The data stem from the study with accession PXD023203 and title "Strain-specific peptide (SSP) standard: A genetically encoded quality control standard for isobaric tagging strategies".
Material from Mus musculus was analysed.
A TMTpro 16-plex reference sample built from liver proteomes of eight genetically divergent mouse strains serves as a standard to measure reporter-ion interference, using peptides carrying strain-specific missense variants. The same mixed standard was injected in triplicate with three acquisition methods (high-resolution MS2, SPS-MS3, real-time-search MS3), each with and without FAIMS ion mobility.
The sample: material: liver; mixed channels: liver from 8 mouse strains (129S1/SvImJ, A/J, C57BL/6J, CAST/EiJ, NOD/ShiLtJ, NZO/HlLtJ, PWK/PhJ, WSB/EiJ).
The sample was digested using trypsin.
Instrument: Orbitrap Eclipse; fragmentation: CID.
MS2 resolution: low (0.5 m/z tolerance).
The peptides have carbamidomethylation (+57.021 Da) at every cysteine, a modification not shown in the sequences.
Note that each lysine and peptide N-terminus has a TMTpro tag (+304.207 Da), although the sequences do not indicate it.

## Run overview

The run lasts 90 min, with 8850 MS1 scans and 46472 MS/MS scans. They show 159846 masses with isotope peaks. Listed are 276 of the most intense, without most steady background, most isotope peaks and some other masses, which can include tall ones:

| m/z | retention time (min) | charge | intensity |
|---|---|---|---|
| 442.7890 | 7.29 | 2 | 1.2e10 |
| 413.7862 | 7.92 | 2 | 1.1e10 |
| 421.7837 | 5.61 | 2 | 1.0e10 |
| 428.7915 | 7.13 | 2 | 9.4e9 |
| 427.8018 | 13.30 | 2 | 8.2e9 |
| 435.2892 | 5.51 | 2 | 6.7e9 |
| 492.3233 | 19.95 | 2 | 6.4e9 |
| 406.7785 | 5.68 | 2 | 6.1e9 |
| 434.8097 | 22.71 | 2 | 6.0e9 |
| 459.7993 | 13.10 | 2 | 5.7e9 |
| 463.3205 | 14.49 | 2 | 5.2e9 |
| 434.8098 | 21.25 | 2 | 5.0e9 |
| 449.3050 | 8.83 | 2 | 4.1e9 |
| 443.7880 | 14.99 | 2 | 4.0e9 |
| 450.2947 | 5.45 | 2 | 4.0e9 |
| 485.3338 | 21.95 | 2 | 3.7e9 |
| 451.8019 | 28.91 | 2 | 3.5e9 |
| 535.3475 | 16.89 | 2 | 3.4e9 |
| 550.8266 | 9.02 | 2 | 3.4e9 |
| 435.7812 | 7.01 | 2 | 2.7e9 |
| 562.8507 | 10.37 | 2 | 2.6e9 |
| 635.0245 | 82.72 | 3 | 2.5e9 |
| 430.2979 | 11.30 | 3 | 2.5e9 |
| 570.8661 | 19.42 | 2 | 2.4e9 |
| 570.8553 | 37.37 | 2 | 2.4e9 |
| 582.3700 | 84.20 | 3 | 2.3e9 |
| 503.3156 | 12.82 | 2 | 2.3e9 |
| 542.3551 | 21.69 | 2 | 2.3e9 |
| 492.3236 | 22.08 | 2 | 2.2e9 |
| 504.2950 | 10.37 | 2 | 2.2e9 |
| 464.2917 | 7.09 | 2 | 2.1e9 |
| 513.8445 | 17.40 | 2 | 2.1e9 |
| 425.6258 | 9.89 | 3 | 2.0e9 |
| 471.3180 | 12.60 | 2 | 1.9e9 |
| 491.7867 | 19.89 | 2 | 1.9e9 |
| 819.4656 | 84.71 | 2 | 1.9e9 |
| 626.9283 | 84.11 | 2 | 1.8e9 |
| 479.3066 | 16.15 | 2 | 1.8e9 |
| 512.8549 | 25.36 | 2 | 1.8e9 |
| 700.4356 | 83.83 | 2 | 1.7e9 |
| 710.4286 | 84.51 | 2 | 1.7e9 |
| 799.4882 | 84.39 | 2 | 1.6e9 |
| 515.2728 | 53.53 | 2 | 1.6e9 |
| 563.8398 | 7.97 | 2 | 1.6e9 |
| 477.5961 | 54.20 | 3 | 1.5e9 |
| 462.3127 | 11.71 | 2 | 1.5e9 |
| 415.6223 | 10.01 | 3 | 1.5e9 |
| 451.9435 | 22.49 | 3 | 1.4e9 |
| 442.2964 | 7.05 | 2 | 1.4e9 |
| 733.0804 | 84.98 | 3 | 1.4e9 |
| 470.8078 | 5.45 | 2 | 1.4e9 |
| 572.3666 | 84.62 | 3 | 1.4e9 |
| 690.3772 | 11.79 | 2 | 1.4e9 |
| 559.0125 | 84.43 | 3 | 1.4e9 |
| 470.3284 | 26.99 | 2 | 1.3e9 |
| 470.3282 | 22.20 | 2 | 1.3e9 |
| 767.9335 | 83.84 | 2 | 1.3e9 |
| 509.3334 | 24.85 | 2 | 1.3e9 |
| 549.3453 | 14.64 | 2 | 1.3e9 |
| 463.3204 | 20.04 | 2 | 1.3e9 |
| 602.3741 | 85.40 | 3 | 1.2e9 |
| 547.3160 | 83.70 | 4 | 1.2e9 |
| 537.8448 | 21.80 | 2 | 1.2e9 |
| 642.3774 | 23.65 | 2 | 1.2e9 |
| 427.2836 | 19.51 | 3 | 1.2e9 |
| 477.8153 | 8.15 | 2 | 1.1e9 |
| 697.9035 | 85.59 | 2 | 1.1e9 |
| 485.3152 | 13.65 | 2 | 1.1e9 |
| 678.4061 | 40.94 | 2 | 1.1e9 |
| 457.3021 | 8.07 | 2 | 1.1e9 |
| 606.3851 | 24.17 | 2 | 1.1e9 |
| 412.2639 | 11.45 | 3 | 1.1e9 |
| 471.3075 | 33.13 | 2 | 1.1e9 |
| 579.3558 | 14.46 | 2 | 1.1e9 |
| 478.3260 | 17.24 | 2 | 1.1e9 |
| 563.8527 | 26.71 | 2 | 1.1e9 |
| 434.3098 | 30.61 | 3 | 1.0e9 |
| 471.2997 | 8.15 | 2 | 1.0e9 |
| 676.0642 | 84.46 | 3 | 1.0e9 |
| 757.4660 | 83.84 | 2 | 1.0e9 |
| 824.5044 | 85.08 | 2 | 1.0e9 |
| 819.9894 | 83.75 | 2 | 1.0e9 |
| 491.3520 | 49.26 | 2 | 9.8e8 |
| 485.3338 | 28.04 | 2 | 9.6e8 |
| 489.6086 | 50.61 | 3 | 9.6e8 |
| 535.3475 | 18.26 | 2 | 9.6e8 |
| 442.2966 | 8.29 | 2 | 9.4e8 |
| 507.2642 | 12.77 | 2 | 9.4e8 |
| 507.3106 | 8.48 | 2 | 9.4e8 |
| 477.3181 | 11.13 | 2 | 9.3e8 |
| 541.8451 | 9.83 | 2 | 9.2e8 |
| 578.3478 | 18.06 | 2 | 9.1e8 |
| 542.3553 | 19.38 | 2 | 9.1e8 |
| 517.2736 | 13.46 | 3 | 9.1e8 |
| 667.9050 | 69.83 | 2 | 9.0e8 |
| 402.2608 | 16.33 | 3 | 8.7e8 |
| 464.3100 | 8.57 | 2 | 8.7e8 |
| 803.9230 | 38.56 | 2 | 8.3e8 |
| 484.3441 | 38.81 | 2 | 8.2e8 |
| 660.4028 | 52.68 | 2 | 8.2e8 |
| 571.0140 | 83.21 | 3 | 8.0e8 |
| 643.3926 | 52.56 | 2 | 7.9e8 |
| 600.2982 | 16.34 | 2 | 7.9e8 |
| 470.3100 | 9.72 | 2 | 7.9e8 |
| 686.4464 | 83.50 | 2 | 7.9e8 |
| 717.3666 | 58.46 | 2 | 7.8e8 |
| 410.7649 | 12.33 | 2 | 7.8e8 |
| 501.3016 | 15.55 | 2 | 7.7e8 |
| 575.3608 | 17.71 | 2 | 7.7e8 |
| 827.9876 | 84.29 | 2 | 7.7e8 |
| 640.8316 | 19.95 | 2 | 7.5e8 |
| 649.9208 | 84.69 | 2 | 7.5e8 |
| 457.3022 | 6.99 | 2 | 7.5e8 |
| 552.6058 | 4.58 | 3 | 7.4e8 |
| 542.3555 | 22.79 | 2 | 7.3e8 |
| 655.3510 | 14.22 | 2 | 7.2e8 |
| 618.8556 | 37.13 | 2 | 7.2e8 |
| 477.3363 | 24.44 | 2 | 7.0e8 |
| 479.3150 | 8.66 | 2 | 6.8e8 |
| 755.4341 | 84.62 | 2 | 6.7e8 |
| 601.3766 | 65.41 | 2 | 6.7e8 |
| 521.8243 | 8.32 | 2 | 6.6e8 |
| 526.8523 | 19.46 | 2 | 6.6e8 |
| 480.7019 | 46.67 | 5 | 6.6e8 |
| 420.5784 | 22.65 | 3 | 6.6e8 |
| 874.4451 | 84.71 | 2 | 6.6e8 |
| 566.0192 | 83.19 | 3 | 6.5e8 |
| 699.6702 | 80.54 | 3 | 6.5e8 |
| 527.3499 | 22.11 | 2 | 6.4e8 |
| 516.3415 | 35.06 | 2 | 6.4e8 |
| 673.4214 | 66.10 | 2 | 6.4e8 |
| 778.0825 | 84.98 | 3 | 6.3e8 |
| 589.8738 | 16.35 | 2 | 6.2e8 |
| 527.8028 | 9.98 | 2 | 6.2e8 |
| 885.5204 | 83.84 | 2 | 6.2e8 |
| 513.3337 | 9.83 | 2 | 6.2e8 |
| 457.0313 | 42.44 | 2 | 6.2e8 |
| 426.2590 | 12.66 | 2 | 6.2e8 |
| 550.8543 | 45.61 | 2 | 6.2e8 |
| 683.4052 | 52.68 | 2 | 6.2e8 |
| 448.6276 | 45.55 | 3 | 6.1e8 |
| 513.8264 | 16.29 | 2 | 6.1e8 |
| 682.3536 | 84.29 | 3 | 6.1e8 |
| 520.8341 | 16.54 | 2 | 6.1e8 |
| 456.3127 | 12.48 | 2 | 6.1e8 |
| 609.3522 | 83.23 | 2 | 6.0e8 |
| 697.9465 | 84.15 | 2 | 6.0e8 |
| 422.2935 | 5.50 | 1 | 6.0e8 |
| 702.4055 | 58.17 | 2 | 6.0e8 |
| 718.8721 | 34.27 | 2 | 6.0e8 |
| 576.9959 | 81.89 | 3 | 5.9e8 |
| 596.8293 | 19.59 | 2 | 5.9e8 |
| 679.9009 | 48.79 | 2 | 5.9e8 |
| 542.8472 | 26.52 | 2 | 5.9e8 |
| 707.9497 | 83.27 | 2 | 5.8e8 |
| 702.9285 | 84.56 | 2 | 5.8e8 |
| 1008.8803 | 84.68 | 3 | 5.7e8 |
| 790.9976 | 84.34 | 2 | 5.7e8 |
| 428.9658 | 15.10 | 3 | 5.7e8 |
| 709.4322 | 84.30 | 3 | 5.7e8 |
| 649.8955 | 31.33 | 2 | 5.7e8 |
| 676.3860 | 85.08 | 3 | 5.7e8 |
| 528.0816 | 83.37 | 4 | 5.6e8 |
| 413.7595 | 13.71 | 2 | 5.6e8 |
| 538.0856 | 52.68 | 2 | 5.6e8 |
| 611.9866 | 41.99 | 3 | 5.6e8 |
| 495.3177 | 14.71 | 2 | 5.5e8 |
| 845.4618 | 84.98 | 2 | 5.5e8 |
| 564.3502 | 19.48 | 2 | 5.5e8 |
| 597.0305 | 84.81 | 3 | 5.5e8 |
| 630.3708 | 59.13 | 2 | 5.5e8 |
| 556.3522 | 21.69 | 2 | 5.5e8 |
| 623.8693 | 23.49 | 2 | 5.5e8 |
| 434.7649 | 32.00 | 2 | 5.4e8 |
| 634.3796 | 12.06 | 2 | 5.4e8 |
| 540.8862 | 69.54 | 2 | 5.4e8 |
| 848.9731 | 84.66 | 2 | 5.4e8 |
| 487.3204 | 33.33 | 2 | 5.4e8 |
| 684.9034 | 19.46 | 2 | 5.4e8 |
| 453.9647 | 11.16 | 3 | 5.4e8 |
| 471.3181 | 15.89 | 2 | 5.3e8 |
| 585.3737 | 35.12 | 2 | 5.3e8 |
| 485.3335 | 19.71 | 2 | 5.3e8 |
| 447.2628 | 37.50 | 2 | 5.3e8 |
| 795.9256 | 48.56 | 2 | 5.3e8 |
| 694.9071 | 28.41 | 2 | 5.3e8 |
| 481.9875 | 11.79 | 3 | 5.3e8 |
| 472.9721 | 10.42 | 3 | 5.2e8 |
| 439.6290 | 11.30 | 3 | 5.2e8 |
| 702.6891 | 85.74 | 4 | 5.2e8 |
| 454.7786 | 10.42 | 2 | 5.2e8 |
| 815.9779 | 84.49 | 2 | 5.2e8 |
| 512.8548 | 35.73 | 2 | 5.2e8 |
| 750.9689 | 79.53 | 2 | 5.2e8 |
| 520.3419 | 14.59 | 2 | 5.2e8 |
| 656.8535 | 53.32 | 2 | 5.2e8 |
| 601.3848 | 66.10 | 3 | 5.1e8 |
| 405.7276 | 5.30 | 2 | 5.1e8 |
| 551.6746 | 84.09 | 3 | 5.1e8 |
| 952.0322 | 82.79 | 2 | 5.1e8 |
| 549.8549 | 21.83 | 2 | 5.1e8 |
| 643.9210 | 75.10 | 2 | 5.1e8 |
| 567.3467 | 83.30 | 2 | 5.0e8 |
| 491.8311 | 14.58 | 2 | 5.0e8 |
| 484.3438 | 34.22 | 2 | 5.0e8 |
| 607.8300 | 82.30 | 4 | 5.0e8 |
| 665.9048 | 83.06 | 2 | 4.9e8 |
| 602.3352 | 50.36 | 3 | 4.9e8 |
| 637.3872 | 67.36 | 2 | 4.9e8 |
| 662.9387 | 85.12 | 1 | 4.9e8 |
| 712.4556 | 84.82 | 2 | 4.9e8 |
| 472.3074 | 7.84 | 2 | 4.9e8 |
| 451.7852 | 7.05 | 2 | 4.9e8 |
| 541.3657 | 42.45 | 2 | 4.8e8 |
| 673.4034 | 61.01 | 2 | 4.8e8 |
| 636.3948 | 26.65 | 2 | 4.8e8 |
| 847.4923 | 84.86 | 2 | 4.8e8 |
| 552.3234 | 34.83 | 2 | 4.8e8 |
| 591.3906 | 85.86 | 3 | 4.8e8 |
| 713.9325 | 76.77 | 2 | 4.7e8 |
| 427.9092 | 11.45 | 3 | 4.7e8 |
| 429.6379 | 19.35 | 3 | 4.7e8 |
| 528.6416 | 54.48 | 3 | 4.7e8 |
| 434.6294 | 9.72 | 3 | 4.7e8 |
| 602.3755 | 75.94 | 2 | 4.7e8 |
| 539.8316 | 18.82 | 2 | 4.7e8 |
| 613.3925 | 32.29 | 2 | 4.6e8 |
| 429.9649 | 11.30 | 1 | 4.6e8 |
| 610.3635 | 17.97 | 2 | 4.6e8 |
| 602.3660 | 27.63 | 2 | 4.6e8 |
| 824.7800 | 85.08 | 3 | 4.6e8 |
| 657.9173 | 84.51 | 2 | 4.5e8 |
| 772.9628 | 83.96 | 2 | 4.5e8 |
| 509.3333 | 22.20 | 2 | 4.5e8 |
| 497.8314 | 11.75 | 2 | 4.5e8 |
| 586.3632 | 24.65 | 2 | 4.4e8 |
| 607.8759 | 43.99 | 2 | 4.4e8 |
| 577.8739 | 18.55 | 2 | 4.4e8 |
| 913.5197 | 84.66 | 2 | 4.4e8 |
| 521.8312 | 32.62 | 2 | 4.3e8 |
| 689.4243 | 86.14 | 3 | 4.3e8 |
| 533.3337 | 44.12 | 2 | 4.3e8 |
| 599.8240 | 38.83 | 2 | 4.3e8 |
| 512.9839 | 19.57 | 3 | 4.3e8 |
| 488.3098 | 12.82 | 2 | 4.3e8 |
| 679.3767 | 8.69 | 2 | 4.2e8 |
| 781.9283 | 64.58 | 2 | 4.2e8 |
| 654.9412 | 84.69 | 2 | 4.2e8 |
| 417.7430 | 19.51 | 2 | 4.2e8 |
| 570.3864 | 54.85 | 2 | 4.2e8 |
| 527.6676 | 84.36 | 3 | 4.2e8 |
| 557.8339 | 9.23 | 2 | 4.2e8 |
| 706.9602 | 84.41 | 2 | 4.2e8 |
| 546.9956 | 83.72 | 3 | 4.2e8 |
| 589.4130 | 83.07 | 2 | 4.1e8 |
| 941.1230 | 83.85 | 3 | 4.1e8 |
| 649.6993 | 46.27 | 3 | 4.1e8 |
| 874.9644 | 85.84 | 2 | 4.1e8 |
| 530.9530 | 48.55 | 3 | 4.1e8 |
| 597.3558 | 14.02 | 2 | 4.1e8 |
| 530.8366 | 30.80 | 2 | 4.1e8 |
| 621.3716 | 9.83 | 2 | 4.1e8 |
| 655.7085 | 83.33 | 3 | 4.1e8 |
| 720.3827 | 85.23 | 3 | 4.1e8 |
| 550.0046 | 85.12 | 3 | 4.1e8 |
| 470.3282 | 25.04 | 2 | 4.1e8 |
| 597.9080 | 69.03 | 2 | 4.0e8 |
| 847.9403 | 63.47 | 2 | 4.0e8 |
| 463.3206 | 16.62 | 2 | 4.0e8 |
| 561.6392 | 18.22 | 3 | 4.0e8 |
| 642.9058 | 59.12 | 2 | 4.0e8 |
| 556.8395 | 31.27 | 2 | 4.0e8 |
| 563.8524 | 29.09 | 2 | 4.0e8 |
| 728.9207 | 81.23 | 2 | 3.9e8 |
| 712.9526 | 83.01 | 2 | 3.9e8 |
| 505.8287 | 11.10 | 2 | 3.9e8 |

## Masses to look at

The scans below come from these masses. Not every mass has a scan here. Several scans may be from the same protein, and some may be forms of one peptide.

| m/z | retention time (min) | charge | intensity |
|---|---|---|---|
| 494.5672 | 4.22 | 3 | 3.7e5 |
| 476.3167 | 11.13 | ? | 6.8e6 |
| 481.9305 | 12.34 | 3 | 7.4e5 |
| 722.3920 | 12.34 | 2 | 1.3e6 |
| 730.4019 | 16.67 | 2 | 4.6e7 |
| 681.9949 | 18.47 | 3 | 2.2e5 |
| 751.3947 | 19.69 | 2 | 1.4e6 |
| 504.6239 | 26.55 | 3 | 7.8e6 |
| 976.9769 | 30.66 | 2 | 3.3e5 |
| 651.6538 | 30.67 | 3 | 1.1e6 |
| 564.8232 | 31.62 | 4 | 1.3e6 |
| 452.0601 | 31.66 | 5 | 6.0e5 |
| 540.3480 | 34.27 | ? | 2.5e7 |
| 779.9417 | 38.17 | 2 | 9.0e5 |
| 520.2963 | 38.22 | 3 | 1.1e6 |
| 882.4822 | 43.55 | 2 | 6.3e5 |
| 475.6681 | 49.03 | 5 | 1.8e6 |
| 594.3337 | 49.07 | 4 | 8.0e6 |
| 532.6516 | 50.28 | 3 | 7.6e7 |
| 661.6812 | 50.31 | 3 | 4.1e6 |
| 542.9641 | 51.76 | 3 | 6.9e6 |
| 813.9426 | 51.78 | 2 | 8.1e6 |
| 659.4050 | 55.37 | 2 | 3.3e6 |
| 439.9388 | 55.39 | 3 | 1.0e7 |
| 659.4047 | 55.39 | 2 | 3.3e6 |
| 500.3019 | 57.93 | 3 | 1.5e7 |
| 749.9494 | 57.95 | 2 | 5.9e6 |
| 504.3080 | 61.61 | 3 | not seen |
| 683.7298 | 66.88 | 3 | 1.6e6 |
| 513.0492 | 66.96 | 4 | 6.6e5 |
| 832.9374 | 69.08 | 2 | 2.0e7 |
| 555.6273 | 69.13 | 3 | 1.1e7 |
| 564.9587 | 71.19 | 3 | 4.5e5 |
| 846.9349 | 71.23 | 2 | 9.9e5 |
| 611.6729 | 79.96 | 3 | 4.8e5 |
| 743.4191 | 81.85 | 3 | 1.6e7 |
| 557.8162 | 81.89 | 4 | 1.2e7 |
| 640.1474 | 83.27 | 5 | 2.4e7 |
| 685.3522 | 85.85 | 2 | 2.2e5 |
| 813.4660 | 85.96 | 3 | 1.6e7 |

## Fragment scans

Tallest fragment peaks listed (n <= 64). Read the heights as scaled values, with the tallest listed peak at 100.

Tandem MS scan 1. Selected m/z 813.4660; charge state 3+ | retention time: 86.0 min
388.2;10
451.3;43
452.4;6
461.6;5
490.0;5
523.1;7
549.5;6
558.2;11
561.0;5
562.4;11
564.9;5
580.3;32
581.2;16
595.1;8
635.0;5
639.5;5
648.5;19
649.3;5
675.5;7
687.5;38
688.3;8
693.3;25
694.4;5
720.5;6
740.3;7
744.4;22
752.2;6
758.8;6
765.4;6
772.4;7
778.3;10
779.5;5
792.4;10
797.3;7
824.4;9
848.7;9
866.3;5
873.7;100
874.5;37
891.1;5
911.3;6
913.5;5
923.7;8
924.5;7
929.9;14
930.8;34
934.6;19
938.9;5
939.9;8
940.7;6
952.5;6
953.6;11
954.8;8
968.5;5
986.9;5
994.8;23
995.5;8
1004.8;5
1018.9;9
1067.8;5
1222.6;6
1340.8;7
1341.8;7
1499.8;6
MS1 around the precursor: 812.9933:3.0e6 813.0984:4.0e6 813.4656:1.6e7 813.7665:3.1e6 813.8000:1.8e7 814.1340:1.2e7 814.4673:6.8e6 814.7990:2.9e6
Shortlist:
- MIVPLQGAQMLQMLEK 99%
Source protein: Glycine N-acyltransferase (Glyat, Q91XE0)
Matched peaks: 873.7 b13^2 | 451.3 y1 | 687.5 b10^2 | 580.3 y2 | 693.3 y3 | 994.8 b15^2 | 744.4 b11^2 | 934.6 y5-H2O | 648.5 b3 | 581.2 y2 13C | 929.9 b14^2 | 558.2 b8^2 | 562.4 y2-H2O | 824.4 y4 | 952.5 y5 | 452.4 y1 13C | 649.3 b3 13C | 968.5 b6-H2O | 694.4 y3 13C

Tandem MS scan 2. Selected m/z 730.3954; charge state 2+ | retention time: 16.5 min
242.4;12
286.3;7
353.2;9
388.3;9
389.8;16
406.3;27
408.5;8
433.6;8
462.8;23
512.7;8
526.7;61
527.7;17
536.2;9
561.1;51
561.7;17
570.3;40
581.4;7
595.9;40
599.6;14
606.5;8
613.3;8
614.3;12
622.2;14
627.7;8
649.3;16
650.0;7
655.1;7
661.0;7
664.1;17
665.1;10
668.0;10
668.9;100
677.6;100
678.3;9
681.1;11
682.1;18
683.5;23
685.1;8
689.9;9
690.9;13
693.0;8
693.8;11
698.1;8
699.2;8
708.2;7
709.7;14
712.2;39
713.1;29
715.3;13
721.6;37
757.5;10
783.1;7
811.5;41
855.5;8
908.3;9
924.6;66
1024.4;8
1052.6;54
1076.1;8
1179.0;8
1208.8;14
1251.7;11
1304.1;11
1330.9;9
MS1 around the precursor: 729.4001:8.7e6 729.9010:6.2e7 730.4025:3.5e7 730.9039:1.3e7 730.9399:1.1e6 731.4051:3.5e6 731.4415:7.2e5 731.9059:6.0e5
Shortlist:
- QHLQIQSSQS 99%
Source protein: Glycine N-acyltransferase (Glyat, Q91XE0) (or a close relative)
Matched peaks: 924.6 b5 | 1052.6 b6 | 811.5 b4 | 570.3 b2 | 721.6 precursor-H2O^2 | 683.5 b3 | 462.8 b5^2 | 649.3 y6 | 1208.8 b8-H2O | 536.2 y5

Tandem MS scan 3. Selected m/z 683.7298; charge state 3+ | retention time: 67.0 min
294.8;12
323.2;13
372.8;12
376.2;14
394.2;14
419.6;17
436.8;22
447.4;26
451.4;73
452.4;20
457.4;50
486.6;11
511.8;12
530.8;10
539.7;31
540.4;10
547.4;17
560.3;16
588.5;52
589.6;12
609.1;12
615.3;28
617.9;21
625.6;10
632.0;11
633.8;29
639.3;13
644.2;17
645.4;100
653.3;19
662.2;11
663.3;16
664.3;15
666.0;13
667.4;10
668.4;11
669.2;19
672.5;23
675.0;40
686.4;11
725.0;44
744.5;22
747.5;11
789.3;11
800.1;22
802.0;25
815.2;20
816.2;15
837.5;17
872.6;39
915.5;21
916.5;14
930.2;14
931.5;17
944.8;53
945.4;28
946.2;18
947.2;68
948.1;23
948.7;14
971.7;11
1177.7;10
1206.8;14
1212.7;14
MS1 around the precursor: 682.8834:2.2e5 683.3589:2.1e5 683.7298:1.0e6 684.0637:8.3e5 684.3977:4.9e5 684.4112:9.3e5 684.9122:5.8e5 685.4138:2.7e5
Shortlist:
- AAPAATSGFVGAVGHK 99%
Source protein: Peroxisomal multifunctional enzyme type 2 (Hsd17b4, P51660)
Matched peaks: 645.4 y3 | 451.4 y1 | 588.5 y2 or y9^2 | 457.4 b8-H2O^2 | 872.6 y6 | 539.7 b9^2 | 615.3 b4 | 447.4 b2 | 802.0 y14^2 | 800.1 b15^2 | 744.5 y4 | 436.8 y6^2 | 617.9 b11^2 | 452.4 y1 13C | 931.5 b8 | 837.5 y15^2 | 376.2 b1 | 323.2 y3^2 | 372.8 y4^2 | 294.8 y2^2 | 609.1 b11-H2O^2 | 668.4 b5-H2O | 486.6 y7^2 | 971.7 y7 | 686.4 b5 | 632.0 y10^2 | 1177.7 b10

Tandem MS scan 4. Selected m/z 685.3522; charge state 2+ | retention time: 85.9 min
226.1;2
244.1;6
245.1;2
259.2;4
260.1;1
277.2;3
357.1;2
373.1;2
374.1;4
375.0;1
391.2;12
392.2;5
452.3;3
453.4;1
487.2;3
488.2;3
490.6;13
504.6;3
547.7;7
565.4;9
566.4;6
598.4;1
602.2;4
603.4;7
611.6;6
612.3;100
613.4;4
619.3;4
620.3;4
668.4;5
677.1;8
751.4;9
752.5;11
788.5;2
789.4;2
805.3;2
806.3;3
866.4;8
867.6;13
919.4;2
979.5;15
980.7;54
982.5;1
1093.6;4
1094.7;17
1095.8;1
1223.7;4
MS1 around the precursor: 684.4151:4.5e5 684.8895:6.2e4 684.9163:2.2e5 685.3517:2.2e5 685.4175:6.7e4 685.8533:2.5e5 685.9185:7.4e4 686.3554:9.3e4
Shortlist:
- FIWDINEE 99%
Source protein: Amine sulfotransferase (Sult3a1, O35403)
Matched peaks: 979.5 b5 | 391.2 y3 | 565.4 b2 | 751.4 b3 | 677.1 precursor-NH3^2 | 866.4 b4 | 374.1 y3-NH3 | 1093.6 b6 | 619.3 y5 | 602.2 y5-NH3 | 259.2 y2-H2O | 277.2 y2 | 487.2 y4-NH3 | 452.3 b1 | 373.1 y3-H2O | 805.3 y6 | 453.4 b1 13C | 375.0 y3-NH3 13C

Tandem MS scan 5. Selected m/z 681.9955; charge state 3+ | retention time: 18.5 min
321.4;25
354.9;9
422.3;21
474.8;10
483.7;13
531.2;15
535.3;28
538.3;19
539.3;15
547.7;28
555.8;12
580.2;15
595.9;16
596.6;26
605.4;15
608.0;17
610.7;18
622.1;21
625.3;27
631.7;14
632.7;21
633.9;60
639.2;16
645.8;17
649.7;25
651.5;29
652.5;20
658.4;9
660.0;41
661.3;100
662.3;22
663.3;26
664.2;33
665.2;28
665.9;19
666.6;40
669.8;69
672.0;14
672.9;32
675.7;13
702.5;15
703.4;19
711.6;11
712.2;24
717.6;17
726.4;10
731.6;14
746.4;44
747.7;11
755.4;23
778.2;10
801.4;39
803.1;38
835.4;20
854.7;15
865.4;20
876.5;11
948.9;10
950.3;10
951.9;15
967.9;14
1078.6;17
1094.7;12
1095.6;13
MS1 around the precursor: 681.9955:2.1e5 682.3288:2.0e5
Shortlist:
- NSSASNTQDGVGSLCSR 99%
Source protein: Paxillin (Pxn, Q8VI36)
Matched peaks: 633.9 b10^2 | 746.4 b13-H2O^2 | 803.1 b14-H2O^2 | 664.2 b4 | 547.7 b8^2 | 535.3 y4 | 755.4 b13^2 | 622.1 y5 | 835.4 y8 | 865.4 b6 | 1078.6 y10 | 605.4 b9^2 | 726.4 y14^2 | 778.2 y7 | 950.3 y9

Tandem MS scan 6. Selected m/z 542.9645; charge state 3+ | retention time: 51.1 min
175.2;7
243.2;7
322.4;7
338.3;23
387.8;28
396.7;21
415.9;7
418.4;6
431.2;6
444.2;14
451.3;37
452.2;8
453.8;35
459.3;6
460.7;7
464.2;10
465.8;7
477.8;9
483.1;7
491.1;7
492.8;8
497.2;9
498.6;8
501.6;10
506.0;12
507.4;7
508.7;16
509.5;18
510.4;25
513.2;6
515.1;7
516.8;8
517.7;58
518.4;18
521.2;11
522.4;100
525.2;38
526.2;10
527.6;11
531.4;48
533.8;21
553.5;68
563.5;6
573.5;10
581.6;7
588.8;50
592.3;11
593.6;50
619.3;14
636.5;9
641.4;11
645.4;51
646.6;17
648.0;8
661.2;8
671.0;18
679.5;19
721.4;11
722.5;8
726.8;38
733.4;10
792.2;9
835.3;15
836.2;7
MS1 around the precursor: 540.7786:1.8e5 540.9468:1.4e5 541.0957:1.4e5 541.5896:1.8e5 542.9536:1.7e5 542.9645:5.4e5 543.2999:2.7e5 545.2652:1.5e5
Shortlist:
- DATSLNQAALYR 99%
Source protein: Peroxisomal multifunctional enzyme type 2 (Hsd17b4, P51660)
Matched peaks: 522.4 y4 | 553.5 b8^2 | 645.4 b10^2 | 593.6 y5 | 588.8 b9^2 | 726.8 b11^2 | 451.3 y3 | 453.8 b6^2 | 338.3 y2 | 679.5 b4 | 592.3 b3 | 721.4 y6 | 636.5 b10-H2O^2 | 452.2 y3 13C | 175.2 y1 | 418.4 y7^2

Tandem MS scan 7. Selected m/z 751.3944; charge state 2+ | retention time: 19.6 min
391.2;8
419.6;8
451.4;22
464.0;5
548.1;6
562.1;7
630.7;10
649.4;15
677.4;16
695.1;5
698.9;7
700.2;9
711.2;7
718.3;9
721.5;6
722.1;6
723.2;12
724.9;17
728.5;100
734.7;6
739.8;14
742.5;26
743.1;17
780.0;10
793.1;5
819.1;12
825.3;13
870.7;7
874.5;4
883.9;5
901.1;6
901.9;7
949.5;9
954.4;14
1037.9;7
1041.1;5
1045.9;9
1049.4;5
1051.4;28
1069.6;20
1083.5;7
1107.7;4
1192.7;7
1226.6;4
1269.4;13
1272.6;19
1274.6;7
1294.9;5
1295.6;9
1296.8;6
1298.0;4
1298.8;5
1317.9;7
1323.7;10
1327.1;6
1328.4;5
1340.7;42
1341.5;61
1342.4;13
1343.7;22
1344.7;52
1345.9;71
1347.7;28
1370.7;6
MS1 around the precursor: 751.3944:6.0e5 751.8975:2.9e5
Shortlist:
- NEES[Formyl]MQK 80%
- anything else 20%
Source protein: Cytochrome P450 7B1 (Cyp7b1, Q60991), if the peptide is right
Matched peaks: 1051.4 b6 | 742.5 precursor-H2O^2 | 451.4 y1 | 677.4 b3 | 649.4 a3 | 954.4 y5 | 825.3 y4 | 391.2 a1 | 1083.5 y6 | 548.1 b2

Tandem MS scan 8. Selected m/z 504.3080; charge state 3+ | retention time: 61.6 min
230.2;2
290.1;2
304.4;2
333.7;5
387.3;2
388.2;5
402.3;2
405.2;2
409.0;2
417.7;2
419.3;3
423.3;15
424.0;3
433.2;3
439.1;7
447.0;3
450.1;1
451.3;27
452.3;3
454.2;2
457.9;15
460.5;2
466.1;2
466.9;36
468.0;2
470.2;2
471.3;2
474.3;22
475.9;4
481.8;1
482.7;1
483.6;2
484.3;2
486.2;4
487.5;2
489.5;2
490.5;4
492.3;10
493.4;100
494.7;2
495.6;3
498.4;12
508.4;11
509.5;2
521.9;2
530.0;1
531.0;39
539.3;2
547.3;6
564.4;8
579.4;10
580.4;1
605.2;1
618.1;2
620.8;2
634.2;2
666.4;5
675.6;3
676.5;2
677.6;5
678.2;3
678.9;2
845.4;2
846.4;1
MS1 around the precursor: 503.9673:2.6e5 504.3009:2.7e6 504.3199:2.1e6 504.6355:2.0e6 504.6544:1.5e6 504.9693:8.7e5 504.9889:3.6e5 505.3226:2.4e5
Shortlist:
- ILQDASAGK 98%
Source protein: Platelet-activating factor acetylhydrolase 2, cytoplasmic (Pafah2, Q8VDG7)
Matched peaks: 493.4 b7-H2O^2 | 531.0 b8^2 | 466.9 b6^2 | 451.3 y1 | 423.3 b5^2 | 457.9 b6-H2O^2 | 498.4 precursor-H2O^3 | 508.4 y2 | 579.4 y3 | 547.3 y8^2 | 333.7 y4^2 | 666.4 y4 | 452.3 y1 13C | 433.2 y1-H2O | 290.1 y3^2 | 845.4 b5 | 509.5 y2 13C | 580.4 y3 13C | 846.4 b5 13C

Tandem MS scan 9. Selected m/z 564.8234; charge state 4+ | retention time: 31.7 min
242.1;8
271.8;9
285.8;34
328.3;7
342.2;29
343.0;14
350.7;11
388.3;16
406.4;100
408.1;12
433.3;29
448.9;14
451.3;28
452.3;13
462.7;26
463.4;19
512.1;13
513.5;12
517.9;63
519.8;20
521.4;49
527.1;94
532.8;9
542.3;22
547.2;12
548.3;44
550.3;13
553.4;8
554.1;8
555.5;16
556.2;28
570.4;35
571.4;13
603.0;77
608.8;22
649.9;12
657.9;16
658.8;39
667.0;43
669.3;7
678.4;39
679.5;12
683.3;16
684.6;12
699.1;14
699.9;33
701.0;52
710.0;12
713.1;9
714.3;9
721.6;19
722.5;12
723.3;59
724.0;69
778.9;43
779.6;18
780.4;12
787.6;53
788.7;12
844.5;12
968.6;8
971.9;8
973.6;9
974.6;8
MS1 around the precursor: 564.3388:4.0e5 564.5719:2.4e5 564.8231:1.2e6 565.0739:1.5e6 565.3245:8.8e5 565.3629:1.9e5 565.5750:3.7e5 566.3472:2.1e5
Shortlist:
- QHLQIQSSQSHLNK 99%
Source protein: Glycine N-acyltransferase (Glyat, Q91XE0)
Matched peaks: 406.4 b4^2 | 527.1 b11^3 or b6^2 | 603.0 y8^2 | 723.3 y10^2 | 787.6 y11^2 | 667.0 y9^2 | 678.4 y3 | 570.4 b2 or b7^2 | 285.8 b2^2 | 433.3 b1 | 342.2 b3^2 | 451.3 y1 | 542.3 a2 | 721.6 b10^2 | 683.3 b3 | 679.5 y3 13C | 553.4 b2-NH3

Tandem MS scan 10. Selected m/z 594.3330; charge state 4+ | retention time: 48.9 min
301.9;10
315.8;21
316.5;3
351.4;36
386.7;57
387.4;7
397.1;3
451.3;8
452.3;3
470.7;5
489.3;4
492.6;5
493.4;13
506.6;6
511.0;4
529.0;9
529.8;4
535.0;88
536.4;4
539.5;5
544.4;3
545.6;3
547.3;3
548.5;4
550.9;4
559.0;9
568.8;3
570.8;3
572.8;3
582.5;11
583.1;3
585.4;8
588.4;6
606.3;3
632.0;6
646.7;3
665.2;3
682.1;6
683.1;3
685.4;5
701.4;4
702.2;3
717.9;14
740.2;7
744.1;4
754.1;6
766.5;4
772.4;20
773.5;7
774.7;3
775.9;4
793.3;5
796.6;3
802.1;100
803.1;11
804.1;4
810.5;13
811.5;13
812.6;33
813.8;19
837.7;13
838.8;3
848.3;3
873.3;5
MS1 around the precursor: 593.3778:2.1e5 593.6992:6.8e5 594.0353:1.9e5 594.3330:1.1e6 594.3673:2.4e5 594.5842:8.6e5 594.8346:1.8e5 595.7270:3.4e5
Against scan 3, the neutral mass is about 325.14 Da heavier. Recurring here: that scan's y1, y14^2 and y15^2. Shifted by that mass: scan 3's b1 to 701.4 (b4 here), b2 to 772.4 (b5 here).
Shortlist:
- TSHAAPAATSGFVGAVGHK 99%
Source protein: Peroxisomal multifunctional enzyme type 2 (Hsd17b4, P51660)
Matched peaks: 802.1 y14^2 | 535.0 y14^3 | 386.7 b5^2 | 351.4 b4^2 | 315.8 b3^2 | 772.4 b5 | 717.9 y12^2 | 837.7 y15^2 | 493.4 b2 | 582.5 y16^3 | 559.0 y15^3 | 451.3 y1 | 773.5 b5 13C | 701.4 b4 | 452.3 y1 13C

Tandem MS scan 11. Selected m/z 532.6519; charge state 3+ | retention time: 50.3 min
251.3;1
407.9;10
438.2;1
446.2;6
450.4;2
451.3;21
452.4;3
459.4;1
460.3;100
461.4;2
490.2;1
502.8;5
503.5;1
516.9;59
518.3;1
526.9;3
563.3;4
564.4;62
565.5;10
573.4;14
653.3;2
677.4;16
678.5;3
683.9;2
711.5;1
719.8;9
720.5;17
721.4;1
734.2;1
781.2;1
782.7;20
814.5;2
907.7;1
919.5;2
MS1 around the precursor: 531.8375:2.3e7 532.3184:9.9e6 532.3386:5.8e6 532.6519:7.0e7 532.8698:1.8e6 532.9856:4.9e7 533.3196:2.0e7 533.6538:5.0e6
Shortlist:
- ANYEHIIK 99%
Source protein: Amine sulfotransferase (Sult3a1, O35403)
Matched peaks: 460.3 b5^2 | 564.4 y2 | 516.9 b6^2 | 451.3 y1 | 677.4 y3 | 573.4 b7^2 | 565.5 y2 13C | 407.9 y4^2 | 526.9 precursor-H2O^3 | 678.5 y3 13C | 452.4 y1 13C | 919.5 b5

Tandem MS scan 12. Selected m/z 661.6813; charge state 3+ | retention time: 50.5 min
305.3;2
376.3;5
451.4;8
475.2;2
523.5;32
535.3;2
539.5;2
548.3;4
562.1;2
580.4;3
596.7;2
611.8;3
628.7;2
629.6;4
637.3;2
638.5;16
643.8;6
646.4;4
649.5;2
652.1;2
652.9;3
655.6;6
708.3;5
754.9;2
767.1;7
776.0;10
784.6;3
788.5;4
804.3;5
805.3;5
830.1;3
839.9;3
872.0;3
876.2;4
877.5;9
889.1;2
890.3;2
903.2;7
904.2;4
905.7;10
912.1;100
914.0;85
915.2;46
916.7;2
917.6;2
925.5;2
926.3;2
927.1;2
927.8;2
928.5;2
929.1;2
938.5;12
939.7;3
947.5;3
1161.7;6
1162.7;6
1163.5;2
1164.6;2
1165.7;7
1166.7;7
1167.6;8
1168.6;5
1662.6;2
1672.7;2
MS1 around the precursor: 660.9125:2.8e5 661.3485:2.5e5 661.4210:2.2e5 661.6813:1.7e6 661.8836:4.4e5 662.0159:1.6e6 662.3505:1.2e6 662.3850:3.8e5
Shortlist:
- AVANYDSVEAGEK with a sodium ion in place of a proton (+21.982 Da) (unlocalised) 40%
- anything else 60%
Source protein: Peroxisomal multifunctional enzyme type 2 (Hsd17b4, P51660), if the peptide is right
Matched peaks: 523.5 y7^2 | 638.5 b9^2 | 938.5 b6 | 451.4 y1 | 767.1 b12^2 | 376.3 b1 | 708.3 y4 | 939.7 b6 13C | 580.4 y2 | 754.9 y11^2 | 637.3 y3 | 475.2 b2

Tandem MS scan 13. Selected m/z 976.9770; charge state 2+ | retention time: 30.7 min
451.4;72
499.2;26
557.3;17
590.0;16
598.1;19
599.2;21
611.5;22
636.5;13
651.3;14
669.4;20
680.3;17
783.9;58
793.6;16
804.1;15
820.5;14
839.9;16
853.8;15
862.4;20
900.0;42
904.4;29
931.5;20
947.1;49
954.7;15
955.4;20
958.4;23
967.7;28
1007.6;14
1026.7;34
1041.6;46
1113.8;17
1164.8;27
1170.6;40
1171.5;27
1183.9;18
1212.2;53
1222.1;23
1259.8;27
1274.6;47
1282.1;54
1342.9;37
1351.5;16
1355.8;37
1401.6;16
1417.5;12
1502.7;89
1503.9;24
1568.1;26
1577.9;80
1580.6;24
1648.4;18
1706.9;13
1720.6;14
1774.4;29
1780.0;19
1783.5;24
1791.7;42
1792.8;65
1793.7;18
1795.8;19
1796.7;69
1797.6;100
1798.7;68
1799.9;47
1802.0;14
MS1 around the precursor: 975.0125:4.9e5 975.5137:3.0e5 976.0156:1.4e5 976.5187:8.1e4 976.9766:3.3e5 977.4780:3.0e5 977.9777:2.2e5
Shortlist:
- ACGSCSNENAFK 99%
Source protein: 4-aminobutyrate aminotransferase, mitochondrial (Abat, P61922)
Matched peaks: 1502.7 b11 | 1577.9 y11 | 451.4 y1 | 783.9 y4 | 1041.6 b7 | 1170.6 b8 | 1355.8 b10 | 1026.7 y6 | 1171.5 b8 13C | 1503.9 b11 13C | 669.4 y3 | 1113.8 y7 | 680.3 b4

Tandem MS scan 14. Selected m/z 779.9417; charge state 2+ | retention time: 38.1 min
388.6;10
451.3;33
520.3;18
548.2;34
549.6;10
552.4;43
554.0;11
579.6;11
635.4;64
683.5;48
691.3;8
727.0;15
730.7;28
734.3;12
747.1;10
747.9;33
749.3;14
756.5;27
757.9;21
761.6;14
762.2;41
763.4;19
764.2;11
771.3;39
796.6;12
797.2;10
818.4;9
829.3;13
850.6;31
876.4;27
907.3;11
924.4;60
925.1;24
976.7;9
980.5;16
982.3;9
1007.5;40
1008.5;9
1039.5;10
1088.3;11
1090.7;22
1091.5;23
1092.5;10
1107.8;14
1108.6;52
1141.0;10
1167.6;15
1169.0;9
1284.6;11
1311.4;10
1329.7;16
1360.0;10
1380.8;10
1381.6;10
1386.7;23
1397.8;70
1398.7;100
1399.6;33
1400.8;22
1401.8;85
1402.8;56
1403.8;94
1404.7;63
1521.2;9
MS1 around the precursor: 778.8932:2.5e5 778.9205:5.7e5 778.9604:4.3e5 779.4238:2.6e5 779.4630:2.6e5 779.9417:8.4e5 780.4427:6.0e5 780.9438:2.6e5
Shortlist:
- SQDQIMTK 99%
Source protein: Glycine N-acyltransferase (Glyat, Q91XE0)
Matched peaks: 635.4 b3 | 924.4 y5 | 1108.6 b7 | 683.5 y3 | 552.4 y2 | 1007.5 b6 | 771.3 precursor-H2O^2 | 451.3 y1 | 876.4 b5 | 1091.5 b7-NH3 | 520.3 b2 | 1167.6 y7 | 796.6 y4 | 1039.5 y6 | 1092.5 b7-NH3 13C | 1008.5 b6 13C

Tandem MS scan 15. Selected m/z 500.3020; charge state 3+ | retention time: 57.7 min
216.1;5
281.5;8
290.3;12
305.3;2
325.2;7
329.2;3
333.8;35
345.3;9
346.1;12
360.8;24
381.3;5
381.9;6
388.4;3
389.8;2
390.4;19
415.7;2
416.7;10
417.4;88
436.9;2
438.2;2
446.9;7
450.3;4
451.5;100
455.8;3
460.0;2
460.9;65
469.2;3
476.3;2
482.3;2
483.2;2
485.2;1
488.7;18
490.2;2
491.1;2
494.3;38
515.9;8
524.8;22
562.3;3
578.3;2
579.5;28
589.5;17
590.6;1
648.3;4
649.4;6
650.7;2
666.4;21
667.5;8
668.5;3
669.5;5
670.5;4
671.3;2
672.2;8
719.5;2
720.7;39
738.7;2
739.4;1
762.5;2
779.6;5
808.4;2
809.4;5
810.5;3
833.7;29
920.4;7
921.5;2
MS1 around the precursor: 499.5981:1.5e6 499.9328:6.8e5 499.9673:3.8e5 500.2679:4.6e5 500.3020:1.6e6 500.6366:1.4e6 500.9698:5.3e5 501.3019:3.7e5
Shortlist:
- GNIMLSQK 99%
Source protein: Peroxisomal multifunctional enzyme type 2 (Hsd17b4, P51660)
Matched peaks: 451.5 y1 | 417.4 b5^2 | 460.9 b6^2 | 720.7 b4 | 494.3 precursor-H2O^3 | 333.8 y3^2 | 833.7 b5 | 579.5 y2 | 360.8 b4^2 | 524.8 b7^2 | 666.4 y3 | 390.4 y4^2 | 589.5 b3 | 290.3 y2^2 | 515.9 b7-H2O^2 | 667.5 y3 13C | 920.4 b6 | 779.6 y4 | 455.8 y5^2 | 476.3 b2 | 921.5 b6 13C | 590.6 b3 13C

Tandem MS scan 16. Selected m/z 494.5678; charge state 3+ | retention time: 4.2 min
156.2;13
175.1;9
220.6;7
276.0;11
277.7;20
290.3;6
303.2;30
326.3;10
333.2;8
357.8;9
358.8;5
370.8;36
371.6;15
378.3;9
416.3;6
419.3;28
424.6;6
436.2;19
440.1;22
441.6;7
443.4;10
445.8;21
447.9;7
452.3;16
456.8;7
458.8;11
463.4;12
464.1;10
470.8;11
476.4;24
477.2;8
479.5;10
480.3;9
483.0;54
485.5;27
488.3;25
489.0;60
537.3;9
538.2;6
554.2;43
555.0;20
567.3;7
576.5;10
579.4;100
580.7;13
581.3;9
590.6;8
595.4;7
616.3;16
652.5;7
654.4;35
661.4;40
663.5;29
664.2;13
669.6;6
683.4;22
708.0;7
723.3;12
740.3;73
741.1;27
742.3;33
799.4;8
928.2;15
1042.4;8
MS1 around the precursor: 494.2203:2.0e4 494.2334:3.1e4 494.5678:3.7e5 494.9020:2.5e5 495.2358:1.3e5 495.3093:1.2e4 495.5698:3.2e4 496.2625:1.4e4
Shortlist:
- NCYGENHQR 99%
Source protein: NEDD8 ultimate buster 1 (Nub1, P54729)
Matched peaks: 579.4 b2 | 740.3 y6 | 554.2 y4 | 370.8 y6^2 | 654.4 b8^2 | 742.3 b3 | 303.2 y2 | 419.3 b1 | 741.1 y6 13C | 683.4 y5 | 440.1 y3 | 277.7 y4^2 | 452.3 y7^2 | 928.2 b5 | 443.4 y7-H2O^2 | 175.1 y1 | 581.3 b7-H2O^2 | 799.4 b4 | 590.6 b7^2 | 1042.4 b6 | 220.6 y3^2

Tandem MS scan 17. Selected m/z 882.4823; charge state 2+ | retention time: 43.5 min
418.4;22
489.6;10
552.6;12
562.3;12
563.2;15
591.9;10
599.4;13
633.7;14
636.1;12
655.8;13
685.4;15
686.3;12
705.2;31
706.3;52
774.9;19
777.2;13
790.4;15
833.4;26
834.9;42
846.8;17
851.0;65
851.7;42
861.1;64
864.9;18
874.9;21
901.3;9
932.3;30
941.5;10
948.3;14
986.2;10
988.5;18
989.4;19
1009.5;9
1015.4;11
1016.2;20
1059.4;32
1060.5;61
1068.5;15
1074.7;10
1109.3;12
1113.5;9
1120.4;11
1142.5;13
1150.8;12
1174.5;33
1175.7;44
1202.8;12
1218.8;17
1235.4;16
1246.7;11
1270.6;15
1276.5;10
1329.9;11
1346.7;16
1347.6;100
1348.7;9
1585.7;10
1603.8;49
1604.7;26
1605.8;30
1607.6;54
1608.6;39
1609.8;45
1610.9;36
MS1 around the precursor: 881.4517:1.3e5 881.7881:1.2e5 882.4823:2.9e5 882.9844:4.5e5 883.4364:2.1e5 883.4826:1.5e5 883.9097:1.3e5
Shortlist:
- LATDAAQVQGATGTR 90%
Source protein: Phosphatidylcholine translocator ABCB4 (Abcb4, P21440)
Matched peaks: 1174.5 y12 | 1059.4 y11 | 705.2 b4 | 418.4 b1 | 988.5 y10 | 1346.7 y14 | 562.3 y6 or a3 | 1202.8 b9 | 1074.7 b8

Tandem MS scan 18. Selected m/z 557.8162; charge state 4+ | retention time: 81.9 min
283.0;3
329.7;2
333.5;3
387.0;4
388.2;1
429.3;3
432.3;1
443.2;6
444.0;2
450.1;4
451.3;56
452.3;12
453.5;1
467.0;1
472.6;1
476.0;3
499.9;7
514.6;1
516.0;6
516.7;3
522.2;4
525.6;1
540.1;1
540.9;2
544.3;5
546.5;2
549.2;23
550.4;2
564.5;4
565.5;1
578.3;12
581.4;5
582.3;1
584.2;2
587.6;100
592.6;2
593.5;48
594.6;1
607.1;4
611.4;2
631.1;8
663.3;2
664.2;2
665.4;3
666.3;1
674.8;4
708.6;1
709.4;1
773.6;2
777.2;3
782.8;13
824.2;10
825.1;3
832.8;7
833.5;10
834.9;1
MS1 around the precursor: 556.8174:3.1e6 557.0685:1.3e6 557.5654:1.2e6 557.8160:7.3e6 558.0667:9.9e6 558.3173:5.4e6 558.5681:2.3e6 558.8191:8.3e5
Shortlist:
- HSENILYVSSETIK 99%
Source protein: Glycine N-acyltransferase (Glyat, Q91XE0)
Matched peaks: 451.3 y1 | 782.8 b11^2 | 452.3 y1 13C | 824.2 b12-H2O^2 | 631.1 b8^2 | 581.4 b7^2 | 564.5 y2 | 565.5 y2 13C

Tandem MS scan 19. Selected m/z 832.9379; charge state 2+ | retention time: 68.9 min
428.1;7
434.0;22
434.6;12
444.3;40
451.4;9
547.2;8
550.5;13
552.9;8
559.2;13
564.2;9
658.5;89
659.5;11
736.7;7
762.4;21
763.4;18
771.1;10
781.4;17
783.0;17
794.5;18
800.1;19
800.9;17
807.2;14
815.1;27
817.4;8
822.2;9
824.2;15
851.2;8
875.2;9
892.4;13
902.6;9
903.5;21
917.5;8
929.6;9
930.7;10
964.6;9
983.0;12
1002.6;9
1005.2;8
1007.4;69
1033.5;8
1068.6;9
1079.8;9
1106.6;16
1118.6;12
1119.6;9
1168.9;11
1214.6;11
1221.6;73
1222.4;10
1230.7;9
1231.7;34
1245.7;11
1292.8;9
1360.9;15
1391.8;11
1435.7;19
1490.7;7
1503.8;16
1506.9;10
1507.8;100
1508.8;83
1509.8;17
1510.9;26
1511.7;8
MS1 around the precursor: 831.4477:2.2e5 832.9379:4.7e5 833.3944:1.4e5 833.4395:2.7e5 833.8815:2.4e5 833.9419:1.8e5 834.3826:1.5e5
Shortlist:
- ELSEEDVDAVVR 99%
Source protein: Amine sulfotransferase (Sult3a1, O35403)
Matched peaks: 658.5 y6 | 1221.6 b8 | 1007.4 b6 | 444.3 y4 | 1231.7 y11 | 434.0 b1 | 1106.6 b7 | 824.2 precursor-H2O^2 | 892.4 b5 | 559.2 y5 | 1118.6 y10 | 1391.8 b10 | 659.5 y6 13C | 1214.6 y11-NH3 | 1222.4 b8 13C | 1292.8 b9 | 902.6 y8 | 1119.6 y10 13C | 547.2 b2 | 1490.7 b11

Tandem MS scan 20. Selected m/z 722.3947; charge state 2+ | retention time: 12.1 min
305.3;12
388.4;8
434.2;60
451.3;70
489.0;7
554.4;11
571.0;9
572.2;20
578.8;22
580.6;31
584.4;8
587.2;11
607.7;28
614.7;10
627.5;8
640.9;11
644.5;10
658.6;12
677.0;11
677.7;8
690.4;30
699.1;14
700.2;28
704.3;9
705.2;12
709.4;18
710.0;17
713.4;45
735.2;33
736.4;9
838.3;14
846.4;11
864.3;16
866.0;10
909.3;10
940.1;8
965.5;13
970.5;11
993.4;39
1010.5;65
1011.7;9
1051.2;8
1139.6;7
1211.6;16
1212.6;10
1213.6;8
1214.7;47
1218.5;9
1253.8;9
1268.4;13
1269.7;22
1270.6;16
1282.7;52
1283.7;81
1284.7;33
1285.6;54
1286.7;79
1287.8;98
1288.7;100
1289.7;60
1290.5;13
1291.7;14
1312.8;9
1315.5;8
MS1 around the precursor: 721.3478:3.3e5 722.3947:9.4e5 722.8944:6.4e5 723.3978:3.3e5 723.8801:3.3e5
Shortlist:
- ETAEEEK 99%
Source protein: Golgb1 protein (Golgb1, B2RWW2)
Matched peaks: 451.3 y1 | 1010.5 y6 | 434.2 b1 | 713.4 precursor-H2O^2 | 993.4 b6 | 735.2 b4 | 709.4 y3 | 864.3 b5 | 838.3 y4 | 846.4 b5-H2O | 909.3 y5 | 736.4 b4 13C

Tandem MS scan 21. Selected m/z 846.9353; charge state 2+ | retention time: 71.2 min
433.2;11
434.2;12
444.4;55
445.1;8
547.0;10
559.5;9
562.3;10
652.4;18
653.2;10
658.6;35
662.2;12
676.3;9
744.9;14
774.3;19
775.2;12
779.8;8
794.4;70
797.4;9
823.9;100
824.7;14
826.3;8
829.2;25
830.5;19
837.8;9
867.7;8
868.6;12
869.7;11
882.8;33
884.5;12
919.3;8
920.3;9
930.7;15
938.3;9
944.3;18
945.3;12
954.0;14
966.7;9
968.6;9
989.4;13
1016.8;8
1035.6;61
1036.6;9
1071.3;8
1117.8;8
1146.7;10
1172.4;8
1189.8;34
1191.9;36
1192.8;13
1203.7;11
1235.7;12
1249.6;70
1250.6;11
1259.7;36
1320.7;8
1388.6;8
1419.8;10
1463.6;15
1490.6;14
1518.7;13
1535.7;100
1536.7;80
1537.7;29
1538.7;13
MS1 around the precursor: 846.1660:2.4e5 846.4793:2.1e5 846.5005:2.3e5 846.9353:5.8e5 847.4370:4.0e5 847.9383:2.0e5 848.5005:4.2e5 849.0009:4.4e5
Compared with scan 19, this peptide measures about 27.99 Da heavier. Recurring here: that scan's b1, y4 and y6. Moved by the same mass: that scan's b6 to 1035.6, b8 to 1249.6, b9 to 1320.7, b10 to 1419.8, b11 to 1518.7.
Shortlist:
- ELS[Formyl]EEDVDAVVR 90%
Source protein: Amine sulfotransferase (Sult3a1, O35403)
Matched peaks: 1249.6 b8 | 1035.6 b6 | 444.4 y4 | 1259.7 y11 | 658.6 y6 | 1518.7 b11 | 434.2 b1 | 884.5 y8-H2O | 1250.6 b8 13C | 1419.8 b10 | 1036.6 b6 13C | 1320.7 b9

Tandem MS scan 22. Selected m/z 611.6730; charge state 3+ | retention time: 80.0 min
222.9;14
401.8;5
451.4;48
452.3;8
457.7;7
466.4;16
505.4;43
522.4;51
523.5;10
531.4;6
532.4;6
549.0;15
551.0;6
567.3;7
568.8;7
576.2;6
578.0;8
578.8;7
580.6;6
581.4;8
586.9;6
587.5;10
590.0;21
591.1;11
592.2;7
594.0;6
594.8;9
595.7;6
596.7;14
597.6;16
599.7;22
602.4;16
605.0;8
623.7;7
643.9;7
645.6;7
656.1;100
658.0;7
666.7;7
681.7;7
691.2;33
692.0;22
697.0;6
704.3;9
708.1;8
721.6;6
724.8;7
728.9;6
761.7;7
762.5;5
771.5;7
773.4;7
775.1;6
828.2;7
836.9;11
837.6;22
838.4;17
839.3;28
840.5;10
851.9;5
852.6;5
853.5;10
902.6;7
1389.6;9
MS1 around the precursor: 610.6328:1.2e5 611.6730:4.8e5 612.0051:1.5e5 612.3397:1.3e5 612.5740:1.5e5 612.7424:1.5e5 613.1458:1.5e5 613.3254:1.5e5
Shortlist:
- ILELEEENDRLR 98%
Source protein: Golgb1 protein (Golgb1, B2RWW2)
Matched peaks: 466.4 y7^2 | 222.9 y3^2 | 587.5 y9^2 | 1389.6 b9 | 708.1 y11^2 | 902.6 b5 | 531.4 b2 | 401.8 y6^2

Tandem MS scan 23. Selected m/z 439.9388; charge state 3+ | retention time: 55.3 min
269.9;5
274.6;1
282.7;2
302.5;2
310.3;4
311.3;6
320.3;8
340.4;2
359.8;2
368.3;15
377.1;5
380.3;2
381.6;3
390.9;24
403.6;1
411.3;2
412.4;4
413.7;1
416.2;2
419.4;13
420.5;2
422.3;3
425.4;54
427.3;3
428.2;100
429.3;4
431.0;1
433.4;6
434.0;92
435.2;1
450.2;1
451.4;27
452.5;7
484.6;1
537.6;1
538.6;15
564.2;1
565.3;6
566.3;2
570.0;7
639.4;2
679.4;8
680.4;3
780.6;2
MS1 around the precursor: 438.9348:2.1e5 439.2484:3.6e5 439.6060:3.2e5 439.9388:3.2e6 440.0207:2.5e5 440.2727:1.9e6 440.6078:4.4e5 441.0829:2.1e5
Shortlist:
- FGLGTSK 90%
Source protein: Cytochrome P450 7B1 (Cyp7b1, Q60991)
Matched peaks: 451.4 y1 | 390.9 b5^2 | 538.6 y2 | 433.4 y1-H2O | 269.9 y2^2 | 780.6 b5

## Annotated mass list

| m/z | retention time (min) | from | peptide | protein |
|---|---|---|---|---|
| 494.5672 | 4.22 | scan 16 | NCYGENHQR | Nub1 |
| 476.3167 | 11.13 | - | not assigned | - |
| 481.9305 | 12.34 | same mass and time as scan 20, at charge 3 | ETAEEEK | Golgb1 |
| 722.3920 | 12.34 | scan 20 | ETAEEEK | Golgb1 |
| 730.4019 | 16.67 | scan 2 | QHLQIQSSQS | Glyat (or a close relative) |
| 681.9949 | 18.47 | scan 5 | NSSASNTQDGVGSLCSR | Pxn |
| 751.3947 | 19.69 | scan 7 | NEES[Formyl]MQK (uncertain) | Cyp7b1, if the peptide is right |
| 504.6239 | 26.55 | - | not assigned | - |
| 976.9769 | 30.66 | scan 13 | ACGSCSNENAFK | Abat |
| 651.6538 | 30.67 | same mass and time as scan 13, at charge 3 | ACGSCSNENAFK | Abat |
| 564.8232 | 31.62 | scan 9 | QHLQIQSSQSHLNK | Glyat |
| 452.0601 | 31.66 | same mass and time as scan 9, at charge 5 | QHLQIQSSQSHLNK | Glyat |
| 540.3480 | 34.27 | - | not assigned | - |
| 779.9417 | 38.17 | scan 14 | SQDQIMTK | Glyat |
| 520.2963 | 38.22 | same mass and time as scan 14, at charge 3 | SQDQIMTK | Glyat |
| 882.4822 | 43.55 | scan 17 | LATDAAQVQGATGTR | Abcb4 |
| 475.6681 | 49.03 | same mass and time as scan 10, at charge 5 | TSHAAPAATSGFVGAVGHK | Hsd17b4 |
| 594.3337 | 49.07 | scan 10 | TSHAAPAATSGFVGAVGHK | Hsd17b4 |
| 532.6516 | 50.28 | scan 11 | ANYEHIIK | Sult3a1 |
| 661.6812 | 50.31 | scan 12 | AVANYDSVEAGEK and a sodium ion in place of a proton (+21.982 Da), position not fixed by the fragments (only a guess) | Hsd17b4, if the peptide is right |
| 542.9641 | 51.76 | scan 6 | DATSLNQAALYR | Hsd17b4 |
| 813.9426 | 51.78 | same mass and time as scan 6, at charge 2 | DATSLNQAALYR | Hsd17b4 |
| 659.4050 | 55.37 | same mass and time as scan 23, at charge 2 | FGLGTSK | Cyp7b1 |
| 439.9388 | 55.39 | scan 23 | FGLGTSK | Cyp7b1 |
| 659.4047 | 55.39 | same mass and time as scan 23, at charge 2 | FGLGTSK | Cyp7b1 |
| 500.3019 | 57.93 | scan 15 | GNIMLSQK | Hsd17b4 |
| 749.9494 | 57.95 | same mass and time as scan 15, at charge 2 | GNIMLSQK | Hsd17b4 |
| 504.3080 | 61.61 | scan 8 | ILQDASAGK | Pafah2 |
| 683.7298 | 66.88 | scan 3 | AAPAATSGFVGAVGHK | Hsd17b4 |
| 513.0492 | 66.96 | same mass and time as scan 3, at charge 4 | AAPAATSGFVGAVGHK | Hsd17b4 |
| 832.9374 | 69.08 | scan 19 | ELSEEDVDAVVR | Sult3a1 |
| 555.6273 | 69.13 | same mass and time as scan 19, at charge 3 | ELSEEDVDAVVR | Sult3a1 |
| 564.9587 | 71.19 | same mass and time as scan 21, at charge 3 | ELS[Formyl]EEDVDAVVR | Sult3a1 |
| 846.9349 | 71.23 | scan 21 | ELS[Formyl]EEDVDAVVR | Sult3a1 |
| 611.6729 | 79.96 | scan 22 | ILELEEENDRLR | Golgb1 |
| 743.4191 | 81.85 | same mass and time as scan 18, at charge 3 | HSENILYVSSETIK | Glyat |
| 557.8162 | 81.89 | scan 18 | HSENILYVSSETIK | Glyat |
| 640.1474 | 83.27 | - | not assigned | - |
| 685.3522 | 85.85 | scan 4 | FIWDINEE | Sult3a1 |
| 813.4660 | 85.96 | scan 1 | MIVPLQGAQMLQMLEK | Glyat |

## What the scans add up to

- Scans 1, 2, 9, 14 and 18: 5 peptides of Glycine N-acyltransferase (Glyat, Q91XE0). These scans cover residues 1-16, 100-113, 128-141 and 249-256 of its 296 residues. 1 of the peptides could also come from a close relative.
- Scans 3, 6, 10 and 15: 4 peptides of Peroxisomal multifunctional enzyme type 2 (Hsd17b4, P51660). These scans cover residues 312-330, 494-505 and 717-724 of its 735 residues. Scan 12 may belong here too.
- Scans 4, 11, 19 and 21: 3 peptides of Amine sulfotransferase (Sult3a1, O35403). These scans cover residues 207-218, 231-238 and 286-293 of its 293 residues.
- Scans 20 and 22: 2 peptides of Golgb1 protein (Golgb1, B2RWW2). These scans cover residues 1678-1689 and 1901-1907 of its 3238 residues.